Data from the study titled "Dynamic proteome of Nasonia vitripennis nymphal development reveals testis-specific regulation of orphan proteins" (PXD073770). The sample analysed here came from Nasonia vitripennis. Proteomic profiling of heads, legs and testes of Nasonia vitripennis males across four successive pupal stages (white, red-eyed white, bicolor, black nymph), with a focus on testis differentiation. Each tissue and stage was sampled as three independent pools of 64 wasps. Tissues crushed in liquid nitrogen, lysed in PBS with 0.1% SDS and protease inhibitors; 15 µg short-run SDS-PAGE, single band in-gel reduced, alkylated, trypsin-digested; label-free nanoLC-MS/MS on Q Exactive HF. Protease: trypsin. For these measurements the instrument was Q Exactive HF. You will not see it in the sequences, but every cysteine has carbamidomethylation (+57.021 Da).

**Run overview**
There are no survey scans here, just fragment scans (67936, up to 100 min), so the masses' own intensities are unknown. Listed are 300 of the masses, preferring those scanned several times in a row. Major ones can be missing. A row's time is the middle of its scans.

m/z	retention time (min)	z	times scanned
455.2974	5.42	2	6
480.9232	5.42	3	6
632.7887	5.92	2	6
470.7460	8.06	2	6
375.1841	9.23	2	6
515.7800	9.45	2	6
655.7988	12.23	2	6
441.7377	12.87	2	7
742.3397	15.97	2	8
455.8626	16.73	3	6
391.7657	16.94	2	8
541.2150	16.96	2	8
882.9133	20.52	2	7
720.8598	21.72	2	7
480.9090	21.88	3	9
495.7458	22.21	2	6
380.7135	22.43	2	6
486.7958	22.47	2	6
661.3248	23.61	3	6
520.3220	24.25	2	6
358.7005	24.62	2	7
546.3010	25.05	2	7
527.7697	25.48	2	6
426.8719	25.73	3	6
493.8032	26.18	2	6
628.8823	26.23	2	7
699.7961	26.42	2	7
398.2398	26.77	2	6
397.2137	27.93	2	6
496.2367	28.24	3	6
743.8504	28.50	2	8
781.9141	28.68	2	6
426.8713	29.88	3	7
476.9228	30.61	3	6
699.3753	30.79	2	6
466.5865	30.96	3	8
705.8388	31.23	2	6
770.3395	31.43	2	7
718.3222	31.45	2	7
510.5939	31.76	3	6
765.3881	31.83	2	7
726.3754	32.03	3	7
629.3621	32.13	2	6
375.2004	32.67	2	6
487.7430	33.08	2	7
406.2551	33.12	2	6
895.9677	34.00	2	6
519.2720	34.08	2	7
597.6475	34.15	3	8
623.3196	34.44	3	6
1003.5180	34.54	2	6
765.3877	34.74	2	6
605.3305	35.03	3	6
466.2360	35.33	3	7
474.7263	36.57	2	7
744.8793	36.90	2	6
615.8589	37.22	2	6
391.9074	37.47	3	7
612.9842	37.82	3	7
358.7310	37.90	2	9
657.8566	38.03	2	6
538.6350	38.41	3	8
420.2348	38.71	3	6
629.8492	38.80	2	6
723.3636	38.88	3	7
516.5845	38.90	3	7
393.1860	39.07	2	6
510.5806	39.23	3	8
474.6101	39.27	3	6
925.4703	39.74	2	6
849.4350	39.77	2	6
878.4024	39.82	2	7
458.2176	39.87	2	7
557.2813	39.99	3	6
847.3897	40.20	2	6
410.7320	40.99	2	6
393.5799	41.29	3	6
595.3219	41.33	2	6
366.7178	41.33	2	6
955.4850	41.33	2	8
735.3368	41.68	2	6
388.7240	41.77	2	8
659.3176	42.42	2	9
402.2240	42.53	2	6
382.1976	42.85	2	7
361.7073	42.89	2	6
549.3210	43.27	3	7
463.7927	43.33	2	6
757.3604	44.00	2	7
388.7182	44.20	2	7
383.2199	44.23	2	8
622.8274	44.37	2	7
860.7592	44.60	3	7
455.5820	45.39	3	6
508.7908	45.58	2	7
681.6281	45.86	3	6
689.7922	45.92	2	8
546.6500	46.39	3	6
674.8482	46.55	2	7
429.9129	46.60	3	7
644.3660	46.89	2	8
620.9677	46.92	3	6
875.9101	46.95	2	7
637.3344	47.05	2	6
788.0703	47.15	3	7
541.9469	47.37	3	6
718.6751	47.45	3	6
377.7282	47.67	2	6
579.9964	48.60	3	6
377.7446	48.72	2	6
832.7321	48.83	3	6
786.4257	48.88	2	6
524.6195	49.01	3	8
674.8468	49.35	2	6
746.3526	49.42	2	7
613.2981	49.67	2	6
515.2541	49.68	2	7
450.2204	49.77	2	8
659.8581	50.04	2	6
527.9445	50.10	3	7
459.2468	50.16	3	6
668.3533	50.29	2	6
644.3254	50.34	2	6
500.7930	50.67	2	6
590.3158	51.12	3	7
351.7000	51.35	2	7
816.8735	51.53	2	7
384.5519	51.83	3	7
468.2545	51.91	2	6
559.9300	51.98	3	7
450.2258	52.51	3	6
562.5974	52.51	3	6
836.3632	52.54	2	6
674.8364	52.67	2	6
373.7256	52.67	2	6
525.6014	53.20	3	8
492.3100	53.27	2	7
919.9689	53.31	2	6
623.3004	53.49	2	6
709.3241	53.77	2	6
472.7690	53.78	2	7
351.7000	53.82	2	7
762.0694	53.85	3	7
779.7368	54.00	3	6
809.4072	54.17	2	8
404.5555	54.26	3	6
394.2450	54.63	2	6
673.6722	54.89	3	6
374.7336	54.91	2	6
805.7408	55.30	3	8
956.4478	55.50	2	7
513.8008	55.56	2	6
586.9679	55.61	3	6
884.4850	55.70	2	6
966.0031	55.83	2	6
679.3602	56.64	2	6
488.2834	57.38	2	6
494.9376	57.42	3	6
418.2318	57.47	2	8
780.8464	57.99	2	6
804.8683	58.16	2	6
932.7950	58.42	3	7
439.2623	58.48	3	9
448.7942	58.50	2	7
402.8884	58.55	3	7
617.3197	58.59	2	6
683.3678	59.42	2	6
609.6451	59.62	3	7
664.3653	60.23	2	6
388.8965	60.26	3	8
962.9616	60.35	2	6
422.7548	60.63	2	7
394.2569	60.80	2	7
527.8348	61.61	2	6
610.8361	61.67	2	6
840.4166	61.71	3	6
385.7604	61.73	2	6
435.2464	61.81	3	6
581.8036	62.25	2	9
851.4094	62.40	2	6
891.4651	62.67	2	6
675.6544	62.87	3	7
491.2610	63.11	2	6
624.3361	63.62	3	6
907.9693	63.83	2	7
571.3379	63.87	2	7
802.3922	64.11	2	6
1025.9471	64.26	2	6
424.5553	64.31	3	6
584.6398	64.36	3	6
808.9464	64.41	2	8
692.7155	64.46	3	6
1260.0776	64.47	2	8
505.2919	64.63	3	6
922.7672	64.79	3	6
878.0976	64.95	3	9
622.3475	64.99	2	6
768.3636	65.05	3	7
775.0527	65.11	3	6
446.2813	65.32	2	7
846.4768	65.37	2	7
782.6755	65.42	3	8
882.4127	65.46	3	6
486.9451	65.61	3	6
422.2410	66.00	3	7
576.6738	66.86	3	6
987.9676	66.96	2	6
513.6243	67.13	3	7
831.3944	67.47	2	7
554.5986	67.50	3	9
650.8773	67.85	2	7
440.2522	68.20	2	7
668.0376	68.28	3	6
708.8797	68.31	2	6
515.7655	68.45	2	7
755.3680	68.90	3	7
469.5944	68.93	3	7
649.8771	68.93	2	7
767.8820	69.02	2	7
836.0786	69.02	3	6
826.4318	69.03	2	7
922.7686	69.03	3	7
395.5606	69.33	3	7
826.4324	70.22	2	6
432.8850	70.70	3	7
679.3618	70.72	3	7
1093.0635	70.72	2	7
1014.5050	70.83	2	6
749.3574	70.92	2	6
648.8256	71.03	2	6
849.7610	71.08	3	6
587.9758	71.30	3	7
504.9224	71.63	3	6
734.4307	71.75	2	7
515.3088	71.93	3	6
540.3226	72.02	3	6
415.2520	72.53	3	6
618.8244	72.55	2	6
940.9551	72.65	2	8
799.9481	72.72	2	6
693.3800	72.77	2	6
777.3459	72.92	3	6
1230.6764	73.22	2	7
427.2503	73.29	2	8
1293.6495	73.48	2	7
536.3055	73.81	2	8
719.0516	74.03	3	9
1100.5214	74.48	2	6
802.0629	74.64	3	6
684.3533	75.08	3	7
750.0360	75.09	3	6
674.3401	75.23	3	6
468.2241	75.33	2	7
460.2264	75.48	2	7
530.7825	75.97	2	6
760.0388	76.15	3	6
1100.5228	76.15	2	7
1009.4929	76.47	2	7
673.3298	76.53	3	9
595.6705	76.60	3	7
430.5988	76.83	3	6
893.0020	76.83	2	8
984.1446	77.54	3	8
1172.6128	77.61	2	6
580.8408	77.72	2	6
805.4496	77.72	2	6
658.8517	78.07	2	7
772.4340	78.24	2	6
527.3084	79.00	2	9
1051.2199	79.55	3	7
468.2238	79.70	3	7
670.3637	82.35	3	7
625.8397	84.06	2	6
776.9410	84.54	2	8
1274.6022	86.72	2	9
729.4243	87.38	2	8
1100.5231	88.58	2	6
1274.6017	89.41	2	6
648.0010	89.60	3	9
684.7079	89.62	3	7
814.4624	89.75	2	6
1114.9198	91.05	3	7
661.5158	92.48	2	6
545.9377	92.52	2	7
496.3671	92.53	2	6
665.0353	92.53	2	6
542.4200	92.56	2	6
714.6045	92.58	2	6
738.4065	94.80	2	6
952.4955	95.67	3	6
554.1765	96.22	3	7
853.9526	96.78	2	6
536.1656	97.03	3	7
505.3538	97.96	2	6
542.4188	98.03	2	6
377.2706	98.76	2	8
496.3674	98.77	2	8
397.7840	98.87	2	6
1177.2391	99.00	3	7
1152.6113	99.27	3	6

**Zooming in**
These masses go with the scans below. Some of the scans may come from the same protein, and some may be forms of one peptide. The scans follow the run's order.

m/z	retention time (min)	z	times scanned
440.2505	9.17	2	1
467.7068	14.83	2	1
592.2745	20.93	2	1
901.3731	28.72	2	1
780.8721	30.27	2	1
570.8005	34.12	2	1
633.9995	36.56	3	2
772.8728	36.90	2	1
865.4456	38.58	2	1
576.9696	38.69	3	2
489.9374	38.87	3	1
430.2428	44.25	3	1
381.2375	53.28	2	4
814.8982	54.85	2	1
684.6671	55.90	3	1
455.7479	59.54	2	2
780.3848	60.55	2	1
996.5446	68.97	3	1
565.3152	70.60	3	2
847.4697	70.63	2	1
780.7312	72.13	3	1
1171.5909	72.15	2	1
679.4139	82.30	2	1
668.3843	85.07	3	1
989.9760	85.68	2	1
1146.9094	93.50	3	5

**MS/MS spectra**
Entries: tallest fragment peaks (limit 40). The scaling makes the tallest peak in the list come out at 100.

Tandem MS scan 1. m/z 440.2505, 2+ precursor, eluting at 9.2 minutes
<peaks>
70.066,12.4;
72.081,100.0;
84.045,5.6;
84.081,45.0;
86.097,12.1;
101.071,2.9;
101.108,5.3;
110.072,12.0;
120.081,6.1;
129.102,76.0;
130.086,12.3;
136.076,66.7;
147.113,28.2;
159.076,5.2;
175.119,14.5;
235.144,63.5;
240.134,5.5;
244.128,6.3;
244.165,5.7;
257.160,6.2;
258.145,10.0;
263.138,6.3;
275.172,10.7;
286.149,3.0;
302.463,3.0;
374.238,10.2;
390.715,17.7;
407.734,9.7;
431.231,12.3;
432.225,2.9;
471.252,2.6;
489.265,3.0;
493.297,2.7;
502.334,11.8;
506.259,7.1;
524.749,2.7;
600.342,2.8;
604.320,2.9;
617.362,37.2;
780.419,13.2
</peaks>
First choice: VYDKVQK [99%]
Protein: Glycylpeptide N-tetradecanoyltransferase (A0A7M7QFJ6)
Assignments:
mz,ion
72.081,imm V
84.045,imm Q-17
84.081,imm K-17
101.071,imm Q
101.108,imm K
129.102,y1-18
130.086,y1-17
136.076,imm Y
147.113,y1
235.144,a2
244.128,int DK
257.160,y2-18
258.145,y2-17
263.138,b2
275.172,y2
374.238,y3
390.715,y6(2+)
471.252,int DKVQ
502.334,y4
506.259,b4
617.362,y5
780.419,y6

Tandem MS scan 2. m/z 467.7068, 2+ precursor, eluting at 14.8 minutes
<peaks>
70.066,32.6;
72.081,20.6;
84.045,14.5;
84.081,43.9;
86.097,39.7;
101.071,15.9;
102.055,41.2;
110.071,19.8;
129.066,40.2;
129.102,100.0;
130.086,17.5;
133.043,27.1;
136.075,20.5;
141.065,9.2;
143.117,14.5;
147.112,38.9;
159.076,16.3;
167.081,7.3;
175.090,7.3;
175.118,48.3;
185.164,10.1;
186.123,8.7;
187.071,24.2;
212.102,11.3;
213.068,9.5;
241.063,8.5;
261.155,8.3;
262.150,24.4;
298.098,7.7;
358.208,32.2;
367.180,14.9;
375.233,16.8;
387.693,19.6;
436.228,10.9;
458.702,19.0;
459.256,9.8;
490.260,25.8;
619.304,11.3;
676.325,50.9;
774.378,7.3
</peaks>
First choice: CPSMTPNK [90%]
Protein: Glycylpeptide N-tetradecanoyltransferase (A0A7M7QFJ6)
Assignments:
mz,ion
70.066,imm P
84.081,imm K-17
129.102,y1-18
130.086,y1-17
133.043,a1
147.112,y1
261.155,y2
358.208,y3
387.693,y7(2+)
458.702,precursor-18(2+)
459.256,y4
774.378,y7
Likely also present: AGEGEDLSR, 2+, precursor 467.22. Ions: b2 129.066, y1 175.118, y2 262.150, y3 375.233, y4 490.260, y5 619.304, y6 676.325

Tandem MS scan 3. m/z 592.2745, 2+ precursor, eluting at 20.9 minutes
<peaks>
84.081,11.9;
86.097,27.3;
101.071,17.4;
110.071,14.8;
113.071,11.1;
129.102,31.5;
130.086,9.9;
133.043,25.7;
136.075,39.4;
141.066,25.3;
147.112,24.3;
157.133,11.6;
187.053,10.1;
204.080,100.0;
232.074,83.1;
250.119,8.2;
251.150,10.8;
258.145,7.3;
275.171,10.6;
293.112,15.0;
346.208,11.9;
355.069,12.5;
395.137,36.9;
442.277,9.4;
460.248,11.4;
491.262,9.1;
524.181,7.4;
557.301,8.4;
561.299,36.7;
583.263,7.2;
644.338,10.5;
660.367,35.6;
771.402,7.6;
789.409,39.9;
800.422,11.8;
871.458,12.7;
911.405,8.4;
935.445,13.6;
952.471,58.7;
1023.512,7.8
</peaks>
First choice: CAYEVTNAQK [99%]
Protein: Protein ROP (100119538, A0A7M7LJ98)
Assignments:
mz,ion
84.081,imm K-17
101.071,imm Q
129.102,y1-18
130.086,y1-17
133.043,a1
136.075,imm Y
147.112,y1
204.080,a2
232.074,b2
258.145,y2-17
275.171,y2
293.112,int YE
346.208,y3
395.137,b3
460.248,y4
524.181,b4
561.299,y5
583.263,precursor-18(2+)
660.367,y6
771.402,y7-18
789.409,y7
935.445,y8-17
952.471,y8
1023.512,y9

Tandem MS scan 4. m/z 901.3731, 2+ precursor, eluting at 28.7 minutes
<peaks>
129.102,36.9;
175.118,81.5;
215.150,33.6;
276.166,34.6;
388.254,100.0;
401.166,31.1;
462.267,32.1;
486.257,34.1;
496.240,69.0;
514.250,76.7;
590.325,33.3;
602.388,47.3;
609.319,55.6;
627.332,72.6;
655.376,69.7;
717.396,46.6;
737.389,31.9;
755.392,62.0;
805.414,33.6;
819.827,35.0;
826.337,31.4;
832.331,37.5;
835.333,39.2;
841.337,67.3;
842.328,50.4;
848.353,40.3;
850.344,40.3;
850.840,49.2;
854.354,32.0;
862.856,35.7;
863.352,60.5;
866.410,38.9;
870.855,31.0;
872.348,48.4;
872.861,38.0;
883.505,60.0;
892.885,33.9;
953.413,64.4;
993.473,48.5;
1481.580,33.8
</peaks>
First choice: no peptide assigned

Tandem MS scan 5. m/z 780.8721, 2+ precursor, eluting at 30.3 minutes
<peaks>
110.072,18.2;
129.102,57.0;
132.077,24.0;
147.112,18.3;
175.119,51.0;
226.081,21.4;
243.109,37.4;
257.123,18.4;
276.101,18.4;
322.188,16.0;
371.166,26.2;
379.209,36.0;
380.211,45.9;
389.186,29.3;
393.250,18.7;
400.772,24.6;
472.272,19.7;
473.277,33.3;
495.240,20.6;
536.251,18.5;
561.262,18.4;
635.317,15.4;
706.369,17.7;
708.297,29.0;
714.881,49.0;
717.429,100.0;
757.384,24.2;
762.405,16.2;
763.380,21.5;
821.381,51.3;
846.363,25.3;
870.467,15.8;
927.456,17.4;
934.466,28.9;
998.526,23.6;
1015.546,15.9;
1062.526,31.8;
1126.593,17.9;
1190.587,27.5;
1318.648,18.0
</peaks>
First choice: NQQQQILM[+15.9949]QEER [99%]
Protein: Kinesin-like protein unc-104 (A0A7M7IXJ9)
Assignments:
mz,ion
175.119,y1
226.081,b2-17
243.109,b2
371.166,b3
389.186,int LM[+15.9949]Q
561.262,y4
708.297,y5
757.384,y6-64
821.381,y6
870.467,y7-64
934.466,y7
998.526,y8-64
1062.526,y8
1190.587,y9
1318.648,y10

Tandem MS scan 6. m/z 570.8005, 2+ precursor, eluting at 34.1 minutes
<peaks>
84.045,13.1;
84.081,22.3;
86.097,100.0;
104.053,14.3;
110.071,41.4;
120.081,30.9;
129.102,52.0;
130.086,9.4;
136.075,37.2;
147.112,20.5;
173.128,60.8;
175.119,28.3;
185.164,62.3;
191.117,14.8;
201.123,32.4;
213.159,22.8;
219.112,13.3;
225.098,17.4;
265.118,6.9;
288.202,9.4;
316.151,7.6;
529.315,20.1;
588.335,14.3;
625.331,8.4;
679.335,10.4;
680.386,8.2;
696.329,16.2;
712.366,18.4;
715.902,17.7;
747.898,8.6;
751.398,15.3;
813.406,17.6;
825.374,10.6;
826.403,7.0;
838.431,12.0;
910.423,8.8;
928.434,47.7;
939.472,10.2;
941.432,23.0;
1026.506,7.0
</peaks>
First choice: VLDTSSTYVR [99%]
Protein: Kinesin-like protein unc-104 (A0A7M7IXJ9)
Assignments:
mz,ion
86.097,imm L/I
136.075,imm Y
175.119,y1
185.164,a2
213.159,b2
625.331,y5
712.366,y6
813.406,y7
910.423,y8-18
928.434,y8

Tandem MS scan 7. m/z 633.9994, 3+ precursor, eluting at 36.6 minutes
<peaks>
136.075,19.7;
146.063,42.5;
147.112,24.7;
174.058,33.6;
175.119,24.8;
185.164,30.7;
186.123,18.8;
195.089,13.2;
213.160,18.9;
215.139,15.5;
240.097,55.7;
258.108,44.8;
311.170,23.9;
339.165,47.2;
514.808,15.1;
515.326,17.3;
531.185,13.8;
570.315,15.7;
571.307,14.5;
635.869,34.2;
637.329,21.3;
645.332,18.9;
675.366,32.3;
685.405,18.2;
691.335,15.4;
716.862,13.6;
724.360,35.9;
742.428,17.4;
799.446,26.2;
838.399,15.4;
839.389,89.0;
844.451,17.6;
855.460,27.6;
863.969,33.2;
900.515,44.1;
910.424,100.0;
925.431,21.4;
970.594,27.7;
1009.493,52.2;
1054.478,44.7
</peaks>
First choice: [+42.0106]-MENNVLEKPKPSSASVK [99%]
Protein: Glycylpeptide N-tetradecanoyltransferase (A0A7M7QFJ6)
Assignments:
mz,ion
146.063,a1
147.112,y1
174.058,b1
514.808,y10(2+)
531.185,b4
635.869,y12(2+)
675.366,y7
685.405,y13(2+)
742.428,y14(2+)
799.446,y15(2+)
855.460,y16-17(2+)
863.969,y16(2+)
900.515,y9

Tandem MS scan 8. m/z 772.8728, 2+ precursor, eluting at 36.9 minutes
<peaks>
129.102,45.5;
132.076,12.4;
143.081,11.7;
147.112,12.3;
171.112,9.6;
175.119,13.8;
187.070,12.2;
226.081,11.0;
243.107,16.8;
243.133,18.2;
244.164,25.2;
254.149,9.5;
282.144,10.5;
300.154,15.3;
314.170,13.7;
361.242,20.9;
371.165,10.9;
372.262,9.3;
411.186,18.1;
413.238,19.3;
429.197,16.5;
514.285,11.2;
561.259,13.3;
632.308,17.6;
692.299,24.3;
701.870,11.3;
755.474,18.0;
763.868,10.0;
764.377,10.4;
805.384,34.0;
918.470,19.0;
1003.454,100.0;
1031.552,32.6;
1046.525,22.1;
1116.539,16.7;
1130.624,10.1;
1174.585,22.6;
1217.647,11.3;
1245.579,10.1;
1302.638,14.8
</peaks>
Against scan 5, this peptide measures about 16.00 Da lighter. Shared peaks include scan 5's b2, b3, y1 and y4. Shifted by that mass: scan 5's y5 to 692.299, y6 to 805.384, y7 to 918.470, y8 to 1046.525, y9 to 1174.585.
First choice: NQQQQILMQEER [90%]
Protein: Kinesin-like protein unc-104 (A0A7M7IXJ9)
Assignments:
mz,ion
175.119,y1
226.081,b2-17
243.107,b2
371.165,b3
561.259,y4
692.299,y5
763.868,precursor-18(2+)
805.384,y6
918.470,y7
1046.525,y8
1174.585,y9
1302.638,y10
Likely also present: AAANSVTDCIGLKPK, 2+, precursor 772.91. Ions: b2 143.081, y1 147.112, y2 244.164, y3 372.262, y9 1031.552, y10 1130.624, y11 1217.647

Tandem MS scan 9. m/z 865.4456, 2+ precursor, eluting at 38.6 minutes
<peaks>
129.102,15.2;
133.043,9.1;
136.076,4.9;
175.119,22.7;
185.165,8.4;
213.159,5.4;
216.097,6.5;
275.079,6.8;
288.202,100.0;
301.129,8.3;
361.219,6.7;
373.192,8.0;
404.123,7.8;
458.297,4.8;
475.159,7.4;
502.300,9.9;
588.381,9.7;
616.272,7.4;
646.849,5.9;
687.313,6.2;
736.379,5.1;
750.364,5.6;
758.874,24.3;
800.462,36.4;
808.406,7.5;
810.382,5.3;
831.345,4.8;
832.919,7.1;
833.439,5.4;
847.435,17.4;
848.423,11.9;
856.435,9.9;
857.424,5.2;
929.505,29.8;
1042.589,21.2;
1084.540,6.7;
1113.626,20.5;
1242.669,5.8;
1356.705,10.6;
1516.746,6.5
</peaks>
First choice: IVCNEAIEPDKVSVR picked at isotope +1 [90%]
Protein: Glycylpeptide N-tetradecanoyltransferase (A0A7M7QFJ6)
Assignments:
mz,ion
133.043,imm C(cam)
175.119,y1
185.165,a2
213.159,b2
275.079,int CN
361.219,y3
373.192,b3
404.123,int CNE
475.159,int CNEA
588.381,y5
616.272,b5
687.313,b6
750.364,y13-17(2+)
758.874,y13(2+)
800.462,y7
808.406,y14(2+)
856.435,precursor-17(2+)
929.505,y8
1042.589,y9
1113.626,y10
1242.669,y11
1356.705,y12
1516.746,y13

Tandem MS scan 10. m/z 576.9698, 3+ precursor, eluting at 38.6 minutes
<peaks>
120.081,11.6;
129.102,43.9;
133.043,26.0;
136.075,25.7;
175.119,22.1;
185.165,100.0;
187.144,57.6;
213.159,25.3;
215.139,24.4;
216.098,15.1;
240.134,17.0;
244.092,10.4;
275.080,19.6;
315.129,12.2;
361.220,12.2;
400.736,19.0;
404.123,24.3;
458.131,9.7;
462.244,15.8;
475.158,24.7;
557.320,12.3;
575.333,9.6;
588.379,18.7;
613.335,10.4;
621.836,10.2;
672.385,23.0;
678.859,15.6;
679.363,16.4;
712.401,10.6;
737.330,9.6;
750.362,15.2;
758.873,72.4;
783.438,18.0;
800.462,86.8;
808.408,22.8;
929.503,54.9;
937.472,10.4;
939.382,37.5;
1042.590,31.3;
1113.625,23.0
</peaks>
First choice: IVCNEAIEPDKVSVR [99%]
Protein: Glycylpeptide N-tetradecanoyltransferase (A0A7M7QFJ6)
Assignments:
mz,ion
133.043,imm C(cam)
175.119,y1
185.165,a2
213.159,b2
216.098,int NE-28
244.092,int NE
275.080,int CN
315.129,int NEA
361.220,y3
400.736,y7(2+)
404.123,int CNE
475.158,int CNEA
557.320,y10(2+)
588.379,y5
621.836,y11(2+)
678.859,y12(2+)
679.363,y12(2+)+i
750.362,y13-17(2+)
758.873,y13(2+)
783.438,y7-17
800.462,y7
808.408,y14(2+)
929.503,y8
1042.590,y9
1113.625,y10

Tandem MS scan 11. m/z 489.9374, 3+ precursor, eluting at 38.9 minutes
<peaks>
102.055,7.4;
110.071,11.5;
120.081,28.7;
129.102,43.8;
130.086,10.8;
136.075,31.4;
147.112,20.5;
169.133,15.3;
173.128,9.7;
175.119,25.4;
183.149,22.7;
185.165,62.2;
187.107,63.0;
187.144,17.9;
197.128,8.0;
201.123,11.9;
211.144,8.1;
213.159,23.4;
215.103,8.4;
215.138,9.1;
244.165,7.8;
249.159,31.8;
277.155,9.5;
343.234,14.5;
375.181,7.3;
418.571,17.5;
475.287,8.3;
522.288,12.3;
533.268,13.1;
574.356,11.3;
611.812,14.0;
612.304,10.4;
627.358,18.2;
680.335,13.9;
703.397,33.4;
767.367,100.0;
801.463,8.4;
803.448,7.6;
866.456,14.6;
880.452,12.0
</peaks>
First choice: DVPLNQGCLKPVK [99%]
Protein: 5-oxoprolinase (A0A7M7Q4H5)
Assignments:
mz,ion
129.102,y1-18
130.086,y1-17
147.112,y1
187.107,a2
215.103,b2
343.234,y3
418.571,y11(3+)
522.288,y9(2+)
611.812,b11(2+)
627.358,y11(2+)
801.463,y7
Likely also present: VLSFTQER, 2+, precursor 490.26. Ions: y1 175.119, b2 213.159, y4 533.268, y5 680.335, y6 767.367, y7 880.452

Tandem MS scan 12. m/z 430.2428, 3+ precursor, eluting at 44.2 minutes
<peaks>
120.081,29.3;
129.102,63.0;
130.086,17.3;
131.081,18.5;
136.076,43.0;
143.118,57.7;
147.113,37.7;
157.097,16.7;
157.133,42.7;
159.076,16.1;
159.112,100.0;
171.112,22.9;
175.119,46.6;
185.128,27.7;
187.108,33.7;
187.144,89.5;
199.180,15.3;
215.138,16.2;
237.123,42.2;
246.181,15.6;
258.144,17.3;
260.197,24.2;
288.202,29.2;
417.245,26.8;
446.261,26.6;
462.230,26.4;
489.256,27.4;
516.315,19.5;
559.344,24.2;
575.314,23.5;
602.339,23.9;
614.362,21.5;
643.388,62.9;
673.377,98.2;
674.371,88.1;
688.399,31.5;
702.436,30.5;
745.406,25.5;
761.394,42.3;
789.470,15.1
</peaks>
First choice: LGIDKNILCNK picked at isotope +1 [60%]; or NAMLGILGTELR picked at isotope +1 [10%]
Protein: Kinesin-like protein unc-104 (A0A7M7IXJ9), if the peptide is right
Assignments under the best match:
mz,ion
129.102,y1-18
130.086,y1-17
131.081,y2(2+)
143.118,a2
147.113,y1
171.112,b2
761.394,y6

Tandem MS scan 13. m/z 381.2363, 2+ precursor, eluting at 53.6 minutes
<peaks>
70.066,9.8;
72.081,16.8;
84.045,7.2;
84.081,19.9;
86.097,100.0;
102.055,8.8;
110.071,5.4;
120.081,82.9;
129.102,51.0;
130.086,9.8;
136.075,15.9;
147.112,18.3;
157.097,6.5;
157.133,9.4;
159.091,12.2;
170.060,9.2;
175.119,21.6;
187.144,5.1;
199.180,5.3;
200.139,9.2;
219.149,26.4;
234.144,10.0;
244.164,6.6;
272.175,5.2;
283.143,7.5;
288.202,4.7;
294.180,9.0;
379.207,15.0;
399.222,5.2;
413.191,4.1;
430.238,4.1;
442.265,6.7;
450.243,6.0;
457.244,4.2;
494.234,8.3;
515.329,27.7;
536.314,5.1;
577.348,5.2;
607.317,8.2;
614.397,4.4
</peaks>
First choice: no peptide assigned

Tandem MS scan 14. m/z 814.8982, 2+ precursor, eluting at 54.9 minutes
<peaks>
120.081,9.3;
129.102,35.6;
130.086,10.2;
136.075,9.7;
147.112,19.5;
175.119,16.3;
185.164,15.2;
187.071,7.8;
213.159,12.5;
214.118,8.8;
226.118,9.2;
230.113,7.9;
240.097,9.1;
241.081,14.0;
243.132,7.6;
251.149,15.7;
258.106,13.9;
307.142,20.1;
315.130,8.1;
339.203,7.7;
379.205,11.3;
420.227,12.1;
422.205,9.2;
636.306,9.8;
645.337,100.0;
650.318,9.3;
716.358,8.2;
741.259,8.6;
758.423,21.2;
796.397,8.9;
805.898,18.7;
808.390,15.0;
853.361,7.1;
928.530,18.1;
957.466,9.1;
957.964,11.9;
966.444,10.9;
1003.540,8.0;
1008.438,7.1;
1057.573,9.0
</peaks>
First choice: QEEGQEGIIPQICK [99%]
Protein: Kinesin-like protein unc-104 (A0A7M7IXJ9)
Assignments:
mz,ion
129.102,y1-18
130.086,y1-17
147.112,y1
187.071,int EG
226.118,int PQ
230.113,a2
240.097,b2-18
241.081,b2-17
258.106,b2
307.142,y2
315.130,int EGQ
339.203,int IPQ
420.227,y3
645.337,y5
741.259,b7-17
758.423,y6
805.898,precursor-18(2+)
853.361,b8-18
928.530,y8
966.444,b9-18
1057.573,y9

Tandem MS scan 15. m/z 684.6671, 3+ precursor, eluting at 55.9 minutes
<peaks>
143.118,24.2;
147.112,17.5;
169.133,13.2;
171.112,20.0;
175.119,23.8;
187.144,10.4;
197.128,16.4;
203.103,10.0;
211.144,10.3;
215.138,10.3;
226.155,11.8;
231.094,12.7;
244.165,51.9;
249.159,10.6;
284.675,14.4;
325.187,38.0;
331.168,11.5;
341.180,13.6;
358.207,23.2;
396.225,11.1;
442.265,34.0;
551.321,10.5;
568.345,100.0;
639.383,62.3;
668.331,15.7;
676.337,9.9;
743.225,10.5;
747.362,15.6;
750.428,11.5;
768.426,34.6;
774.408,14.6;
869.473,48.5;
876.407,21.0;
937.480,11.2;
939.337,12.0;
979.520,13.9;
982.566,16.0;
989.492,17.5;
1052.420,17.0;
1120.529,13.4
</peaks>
First choice: VAVQAVVEEENSEYSSGVR [60%]
Protein: Kinesin-like protein unc-104 (A0A7M7IXJ9), if the peptide is right
Assignments:
mz,ion
143.118,a2
171.112,b2
175.119,y1
551.321,b6-17
568.345,b6
668.331,y6

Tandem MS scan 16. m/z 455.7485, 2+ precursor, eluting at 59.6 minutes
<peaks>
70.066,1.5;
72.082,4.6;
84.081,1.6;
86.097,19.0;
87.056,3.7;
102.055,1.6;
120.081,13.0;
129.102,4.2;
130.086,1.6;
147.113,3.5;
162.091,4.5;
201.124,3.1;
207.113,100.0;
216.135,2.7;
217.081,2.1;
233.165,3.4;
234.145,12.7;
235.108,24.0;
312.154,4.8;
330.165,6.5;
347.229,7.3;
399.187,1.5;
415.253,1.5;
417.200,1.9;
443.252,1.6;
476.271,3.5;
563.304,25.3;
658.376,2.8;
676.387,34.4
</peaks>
First choice: SFLSELSK [99%]
Protein: Protein ROP (100119538, A0A7M7LJ98)
Assignments:
mz,ion
84.081,imm K-17
86.097,imm L/I
102.055,imm E
120.081,imm F
129.102,y1-18
130.086,y1-17
147.113,y1
201.124,int LS
207.113,a2
216.135,y2-18
217.081,int SE
234.145,y2
235.108,b2
312.154,int LSE-18
330.165,int LSE
347.229,y3
417.200,int SELS
443.252,int LSEL
476.271,y4
563.304,y5
658.376,y6-18
676.387,y6

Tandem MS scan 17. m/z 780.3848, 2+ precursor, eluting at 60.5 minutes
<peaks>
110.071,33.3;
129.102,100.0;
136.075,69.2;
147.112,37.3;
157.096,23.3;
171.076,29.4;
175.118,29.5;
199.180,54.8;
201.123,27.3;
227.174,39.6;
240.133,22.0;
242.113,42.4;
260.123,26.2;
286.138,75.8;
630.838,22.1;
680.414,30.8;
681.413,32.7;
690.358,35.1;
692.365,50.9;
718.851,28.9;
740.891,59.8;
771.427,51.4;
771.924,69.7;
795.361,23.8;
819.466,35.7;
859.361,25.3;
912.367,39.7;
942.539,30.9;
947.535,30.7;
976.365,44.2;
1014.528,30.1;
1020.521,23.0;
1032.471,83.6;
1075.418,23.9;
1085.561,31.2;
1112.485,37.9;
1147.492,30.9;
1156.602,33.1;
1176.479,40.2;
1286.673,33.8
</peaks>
First choice: LLSVDPANYEDAPR [65%]
Protein: 5-oxoprolinase (A0A7M7Q4H5), if the peptide is right
Assignments:
mz,ion
136.075,imm Y
175.118,y1
199.180,a2
227.174,b2
1032.471,y9
1147.492,y10

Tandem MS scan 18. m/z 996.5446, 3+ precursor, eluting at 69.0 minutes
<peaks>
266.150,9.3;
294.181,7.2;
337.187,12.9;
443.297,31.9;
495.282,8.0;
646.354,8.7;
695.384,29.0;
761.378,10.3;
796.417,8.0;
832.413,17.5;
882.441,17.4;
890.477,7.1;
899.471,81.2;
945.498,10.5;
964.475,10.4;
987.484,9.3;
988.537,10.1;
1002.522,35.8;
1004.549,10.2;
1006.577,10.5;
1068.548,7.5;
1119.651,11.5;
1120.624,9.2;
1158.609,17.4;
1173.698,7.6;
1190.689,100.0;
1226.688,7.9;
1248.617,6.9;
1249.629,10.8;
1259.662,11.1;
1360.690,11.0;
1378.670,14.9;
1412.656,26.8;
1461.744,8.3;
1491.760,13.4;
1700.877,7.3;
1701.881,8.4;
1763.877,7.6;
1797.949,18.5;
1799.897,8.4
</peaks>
First choice: KGPGANGIPITLAPPAATTTGVGLADTQAQAK [90%]
Protein: Kinesin-like protein unc-104 (A0A7M7IXJ9)
Assignments:
mz,ion
266.150,b3-17
337.187,int APPA
646.354,y6
695.384,b8
761.378,y7
832.413,y8
890.477,y19-18(2+)
899.471,y19(2+)
945.498,y9
1002.522,y10
1006.577,b11
1119.651,b12
1158.609,y12
1190.689,b13
1259.662,y13
1360.690,y14
1461.744,y15
1700.877,y18
1701.881,y18+i
1797.949,y19

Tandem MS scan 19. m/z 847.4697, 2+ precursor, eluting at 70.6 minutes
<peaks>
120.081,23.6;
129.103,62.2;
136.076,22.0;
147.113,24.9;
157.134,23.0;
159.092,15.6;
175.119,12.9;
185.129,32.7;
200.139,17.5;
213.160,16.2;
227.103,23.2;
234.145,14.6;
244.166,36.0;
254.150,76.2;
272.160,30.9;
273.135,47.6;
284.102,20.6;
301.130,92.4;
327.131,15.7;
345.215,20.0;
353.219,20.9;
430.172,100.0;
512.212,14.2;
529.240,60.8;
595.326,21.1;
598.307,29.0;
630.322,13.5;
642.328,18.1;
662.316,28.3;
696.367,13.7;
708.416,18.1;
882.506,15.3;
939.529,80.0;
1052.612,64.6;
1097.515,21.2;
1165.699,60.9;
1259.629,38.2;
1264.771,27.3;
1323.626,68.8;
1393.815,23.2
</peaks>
First choice: NWEVIIGSSHIITPK [99%]
Protein: Protein ROP (100119538, A0A7M7LJ98)
Assignments:
mz,ion
129.103,y1-18
147.113,y1
159.092,imm W
213.160,int VI
244.166,y2
273.135,a2
284.102,b2-17
301.130,b2
345.215,y3
430.172,b3
512.212,b4-17
529.240,b4
642.328,b5
882.506,y8
939.529,y9
1052.612,y10
1165.699,y11
1264.771,y12
1393.815,y13

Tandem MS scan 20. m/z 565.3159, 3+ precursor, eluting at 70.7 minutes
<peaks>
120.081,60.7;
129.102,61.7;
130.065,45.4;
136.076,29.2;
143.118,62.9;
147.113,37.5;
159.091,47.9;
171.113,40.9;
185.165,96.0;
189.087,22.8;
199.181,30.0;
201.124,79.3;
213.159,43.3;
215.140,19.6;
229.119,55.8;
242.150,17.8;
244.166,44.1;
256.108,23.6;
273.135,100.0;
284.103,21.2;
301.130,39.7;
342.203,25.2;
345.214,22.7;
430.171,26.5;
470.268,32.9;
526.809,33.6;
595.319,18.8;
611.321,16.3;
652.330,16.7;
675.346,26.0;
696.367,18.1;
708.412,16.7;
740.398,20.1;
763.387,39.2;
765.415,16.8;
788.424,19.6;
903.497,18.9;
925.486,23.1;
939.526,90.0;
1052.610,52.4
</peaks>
Same neutral mass as scan 19, in a different charge state and at about the same time. Recurring here: scan 19's b2, b3, y1, y2, y3, y9 and y10.
First choice: NWEVIIGSSHIITPK [99%]
Protein: Protein ROP (100119538, A0A7M7LJ98)
Assignments:
mz,ion
129.102,y1-18
147.113,y1
159.091,imm W
244.166,y2
273.135,a2
284.103,b2-17
301.130,b2
342.203,int EVI
345.214,y3
430.171,b3
470.268,y9(2+)
526.809,y10(2+)
765.415,b14-18(2+)
939.526,y9
1052.610,y10

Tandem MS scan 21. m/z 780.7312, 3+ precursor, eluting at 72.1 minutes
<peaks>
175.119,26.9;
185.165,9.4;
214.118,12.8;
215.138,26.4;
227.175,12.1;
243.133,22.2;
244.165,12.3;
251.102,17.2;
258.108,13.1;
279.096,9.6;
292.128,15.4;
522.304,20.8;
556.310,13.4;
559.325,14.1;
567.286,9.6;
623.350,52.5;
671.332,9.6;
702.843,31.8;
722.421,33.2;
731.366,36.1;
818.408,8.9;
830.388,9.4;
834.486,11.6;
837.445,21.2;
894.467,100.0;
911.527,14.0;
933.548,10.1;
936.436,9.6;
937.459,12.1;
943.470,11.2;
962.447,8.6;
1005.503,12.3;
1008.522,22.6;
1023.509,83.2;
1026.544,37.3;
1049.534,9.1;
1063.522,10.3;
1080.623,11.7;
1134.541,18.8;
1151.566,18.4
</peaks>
First choice: ELLKQEGIDYQEGDVTSFIR [99%]
Protein: Kinesin-like protein unc-104 (A0A7M7IXJ9)
Assignments:
mz,ion
175.119,y1
215.138,a2
227.175,int LL
243.133,b2
251.102,int DY-28
258.108,int QE
279.096,int DY
292.128,int YQ
522.304,y4
567.286,y10-18(2+)
623.350,y5
722.421,y6
837.445,y7
894.467,y8
911.527,b8
1005.503,y9-18
1023.509,y9
1026.544,b9
1049.534,y18(2+)
1134.541,y10-17
1151.566,y10

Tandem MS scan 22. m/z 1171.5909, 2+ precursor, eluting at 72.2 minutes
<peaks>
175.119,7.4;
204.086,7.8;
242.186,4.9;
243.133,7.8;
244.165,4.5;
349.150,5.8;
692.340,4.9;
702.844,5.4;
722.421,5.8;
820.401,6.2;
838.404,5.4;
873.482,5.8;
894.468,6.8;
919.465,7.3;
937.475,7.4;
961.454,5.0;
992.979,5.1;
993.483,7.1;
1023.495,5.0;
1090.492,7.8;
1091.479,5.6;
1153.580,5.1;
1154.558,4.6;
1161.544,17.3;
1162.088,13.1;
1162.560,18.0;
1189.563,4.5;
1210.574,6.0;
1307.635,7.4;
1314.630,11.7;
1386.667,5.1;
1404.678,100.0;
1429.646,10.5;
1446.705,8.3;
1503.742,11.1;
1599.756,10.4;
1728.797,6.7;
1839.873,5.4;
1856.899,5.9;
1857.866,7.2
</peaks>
First choice: ELLKQEGIDYQEGDVTSFIR picked at isotope +2 [99%]
Protein: Kinesin-like protein unc-104 (A0A7M7IXJ9)
Assignments:
mz,ion
175.119,y1
243.133,b2
722.421,y6
894.468,y8
992.979,y17(2+)
993.483,y17(2+)+i
1023.495,y9
1162.088,precursor-17(2+)
1314.630,y11
1429.646,y12
1446.705,b12
1503.742,b13
1599.756,y14
1728.797,y15
Likely also present: LFTQGYQVPPGATYTCIEAPK, 2+, precursor 1171.08. Ions: y2 244.165, b7 838.404, b8 937.475, y11 1210.574, y13 1404.678

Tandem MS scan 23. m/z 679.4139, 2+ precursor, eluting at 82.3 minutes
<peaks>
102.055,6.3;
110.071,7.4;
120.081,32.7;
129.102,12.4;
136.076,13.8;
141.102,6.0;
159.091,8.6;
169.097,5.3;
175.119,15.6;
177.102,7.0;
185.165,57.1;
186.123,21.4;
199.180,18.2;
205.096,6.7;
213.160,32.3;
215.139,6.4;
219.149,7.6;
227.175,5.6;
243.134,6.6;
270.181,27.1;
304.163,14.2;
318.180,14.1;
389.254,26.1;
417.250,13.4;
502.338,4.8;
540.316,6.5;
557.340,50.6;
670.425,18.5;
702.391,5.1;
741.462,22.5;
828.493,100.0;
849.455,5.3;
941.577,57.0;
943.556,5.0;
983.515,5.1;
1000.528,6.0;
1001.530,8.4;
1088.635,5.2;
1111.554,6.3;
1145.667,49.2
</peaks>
First choice: LVGFISAIPATLR [99%]
Protein: Glycylpeptide N-tetradecanoyltransferase (A0A7M7QFJ6)
Assignments:
mz,ion
120.081,imm F
141.102,int PA-28
169.097,int PA
175.119,y1
177.102,int GF-28
185.165,a2
205.096,int GF
213.160,b2
215.139,int TL
270.181,b3
304.163,int VGF
318.180,int GFI
389.254,y3
417.250,b4
540.316,y5-17
557.340,y5
670.425,y6
741.462,y7
828.493,y8
941.577,y9
1145.667,y11

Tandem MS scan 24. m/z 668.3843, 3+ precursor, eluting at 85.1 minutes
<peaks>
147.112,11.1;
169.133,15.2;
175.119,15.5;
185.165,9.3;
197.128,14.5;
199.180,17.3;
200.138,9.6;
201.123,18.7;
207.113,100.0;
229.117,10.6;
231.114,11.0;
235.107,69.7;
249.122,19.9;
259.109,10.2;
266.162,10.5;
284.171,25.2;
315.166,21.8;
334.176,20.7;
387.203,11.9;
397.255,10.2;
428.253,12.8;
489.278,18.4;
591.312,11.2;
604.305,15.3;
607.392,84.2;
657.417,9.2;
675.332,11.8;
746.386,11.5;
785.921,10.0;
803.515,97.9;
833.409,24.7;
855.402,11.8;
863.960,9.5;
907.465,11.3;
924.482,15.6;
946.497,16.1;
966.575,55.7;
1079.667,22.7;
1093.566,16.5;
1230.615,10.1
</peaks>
First choice: SFVYLSNLLYPVPLIHK [99%]
Protein: Kinesin-like protein unc-104 (A0A7M7IXJ9)
Assignments:
mz,ion
147.112,y1
169.133,int PV-28
197.128,int PV
201.123,int LS
207.113,a2
235.107,b2
266.162,y2-18
284.171,y2
315.166,int LSN
334.176,b3
397.255,y3
428.253,int LSNL
607.392,y5
803.515,y7
924.482,b8
966.575,y8
1079.667,y9
Likely also present: EFGVNLLHFLSAADSGVAR, 3+, precursor 668.35. Ions: y1 175.119, y5 489.278, y6 604.305, y9 833.409, y10 946.497, y11 1093.566, y12 1230.615

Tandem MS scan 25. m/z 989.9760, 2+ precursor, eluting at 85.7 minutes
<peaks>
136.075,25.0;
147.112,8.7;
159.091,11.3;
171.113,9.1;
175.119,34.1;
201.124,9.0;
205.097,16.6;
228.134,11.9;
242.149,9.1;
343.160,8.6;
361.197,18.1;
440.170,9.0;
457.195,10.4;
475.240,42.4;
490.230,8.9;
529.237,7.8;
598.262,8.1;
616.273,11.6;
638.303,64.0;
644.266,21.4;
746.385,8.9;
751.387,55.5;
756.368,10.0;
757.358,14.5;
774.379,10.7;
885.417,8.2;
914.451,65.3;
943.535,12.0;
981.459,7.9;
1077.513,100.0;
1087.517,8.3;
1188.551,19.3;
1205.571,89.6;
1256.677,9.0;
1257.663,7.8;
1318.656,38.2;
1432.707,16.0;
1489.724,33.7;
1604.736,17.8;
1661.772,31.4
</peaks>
First choice: FGIGDGNLQYYLYNWR [99%]
Protein: Glycylpeptide N-tetradecanoyltransferase (A0A7M7QFJ6)
Assignments:
mz,ion
136.075,imm Y
159.091,imm W
171.113,int GI
175.119,y1
205.097,b2
228.134,int NL
242.149,int LQ
343.160,int GIGD
361.197,y2
475.240,y3
490.230,b5
529.237,b6-18
638.303,y4
644.266,b7-17
746.385,a8
751.387,y5
756.368,b8-18
757.358,b8-17
774.379,b8
885.417,b9-17
914.451,y6
981.459,precursor-17(2+)
1077.513,y7
1188.551,y8-17
1205.571,y8
1318.656,y9
1432.707,y10
1489.724,y11
1604.736,y12
1661.772,y13

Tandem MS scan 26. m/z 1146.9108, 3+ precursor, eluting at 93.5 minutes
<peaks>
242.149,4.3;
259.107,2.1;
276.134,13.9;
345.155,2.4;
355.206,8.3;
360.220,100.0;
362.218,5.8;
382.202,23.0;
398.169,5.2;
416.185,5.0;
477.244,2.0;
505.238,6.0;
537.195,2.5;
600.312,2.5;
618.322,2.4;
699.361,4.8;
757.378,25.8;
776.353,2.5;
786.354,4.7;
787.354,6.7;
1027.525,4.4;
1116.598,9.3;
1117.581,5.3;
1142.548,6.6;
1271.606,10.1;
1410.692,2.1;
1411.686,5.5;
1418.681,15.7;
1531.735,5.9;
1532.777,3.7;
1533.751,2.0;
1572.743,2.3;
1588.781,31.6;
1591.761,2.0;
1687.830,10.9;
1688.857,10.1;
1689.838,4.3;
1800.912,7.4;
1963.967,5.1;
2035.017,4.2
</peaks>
First choice: unidentified
Part of the spectrum fits: FQSAAIGALQEASEAYLVGLFEDTNLCAIHAK, 3+, precursor 1146.58. Ions: b2 276.134, y3 355.206, b5 505.238, b6 618.322, y6 699.361, y11 1271.606, y12 1418.681, y14 1588.781

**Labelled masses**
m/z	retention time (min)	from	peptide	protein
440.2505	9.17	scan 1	VYDKVQK	Glycylpeptide N-tetradecanoyltransferase (A0A7M7QFJ6)
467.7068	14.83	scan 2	CPSMTPNK	Glycylpeptide N-tetradecanoyltransferase (A0A7M7QFJ6)
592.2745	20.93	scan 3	CAYEVTNAQK	Protein ROP (A0A7M7LJ98)
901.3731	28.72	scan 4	unknown	-
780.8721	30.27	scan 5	NQQQQILM[+15.9949]QEER	Kinesin-like protein unc-104 (A0A7M7IXJ9)
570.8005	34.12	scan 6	VLDTSSTYVR	Kinesin-like protein unc-104 (A0A7M7IXJ9)
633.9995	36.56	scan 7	[+42.0106]-MENNVLEKPKPSSASVK	Glycylpeptide N-tetradecanoyltransferase (A0A7M7QFJ6)
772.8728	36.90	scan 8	NQQQQILMQEER	Kinesin-like protein unc-104 (A0A7M7IXJ9)
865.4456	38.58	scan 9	IVCNEAIEPDKVSVR picked at isotope +1	Glycylpeptide N-tetradecanoyltransferase (A0A7M7QFJ6)
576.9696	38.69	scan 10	IVCNEAIEPDKVSVR	Glycylpeptide N-tetradecanoyltransferase (A0A7M7QFJ6)
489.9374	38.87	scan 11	DVPLNQGCLKPVK	5-oxoprolinase (A0A7M7Q4H5)
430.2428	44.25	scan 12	LGIDKNILCNK picked at isotope +1 (uncertain)	Kinesin-like protein unc-104 (A0A7M7IXJ9), if the peptide is right
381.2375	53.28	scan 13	unknown	-
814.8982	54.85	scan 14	QEEGQEGIIPQICK	Kinesin-like protein unc-104 (A0A7M7IXJ9)
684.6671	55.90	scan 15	VAVQAVVEEENSEYSSGVR (uncertain)	Kinesin-like protein unc-104 (A0A7M7IXJ9), if the peptide is right
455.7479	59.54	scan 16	SFLSELSK	Protein ROP (A0A7M7LJ98)
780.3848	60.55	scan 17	LLSVDPANYEDAPR (uncertain)	5-oxoprolinase (A0A7M7Q4H5), if the peptide is right
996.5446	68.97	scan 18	KGPGANGIPITLAPPAATTTGVGLADTQAQAK	Kinesin-like protein unc-104 (A0A7M7IXJ9)
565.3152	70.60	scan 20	NWEVIIGSSHIITPK	Protein ROP (A0A7M7LJ98)
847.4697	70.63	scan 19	NWEVIIGSSHIITPK	Protein ROP (A0A7M7LJ98)
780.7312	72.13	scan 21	ELLKQEGIDYQEGDVTSFIR	Kinesin-like protein unc-104 (A0A7M7IXJ9)
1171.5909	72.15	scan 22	ELLKQEGIDYQEGDVTSFIR picked at isotope +2	Kinesin-like protein unc-104 (A0A7M7IXJ9)
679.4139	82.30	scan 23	LVGFISAIPATLR	Glycylpeptide N-tetradecanoyltransferase (A0A7M7QFJ6)
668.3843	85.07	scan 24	SFVYLSNLLYPVPLIHK	Kinesin-like protein unc-104 (A0A7M7IXJ9)
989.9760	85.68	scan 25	FGIGDGNLQYYLYNWR	Glycylpeptide N-tetradecanoyltransferase (A0A7M7QFJ6)
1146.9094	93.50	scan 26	unknown	-

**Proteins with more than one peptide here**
- Scans 1, 2, 7, 9, 10, 23 and 25: 6 peptides of Glycylpeptide N-tetradecanoyltransferase (A0A7M7QFJ6). These scans cover residues 1-17, 128-142, 218-237 and 464-487 of its 493 residues.
- Scans 3, 16, 19 and 20: 3 peptides of Protein ROP (100119538, A0A7M7LJ98). These scans cover residues 553-585 of its 591 residues.
- Scans 5, 6, 8, 14, 18, 21, 22 and 24: 6 peptides of Kinesin-like protein unc-104 (A0A7M7IXJ9). These scans cover residues 111-124, 380-399, 906-922, 987-998, 1401-1410 and 1761-1792 of its 1792 residues. Scans 12 and 15 may belong here too.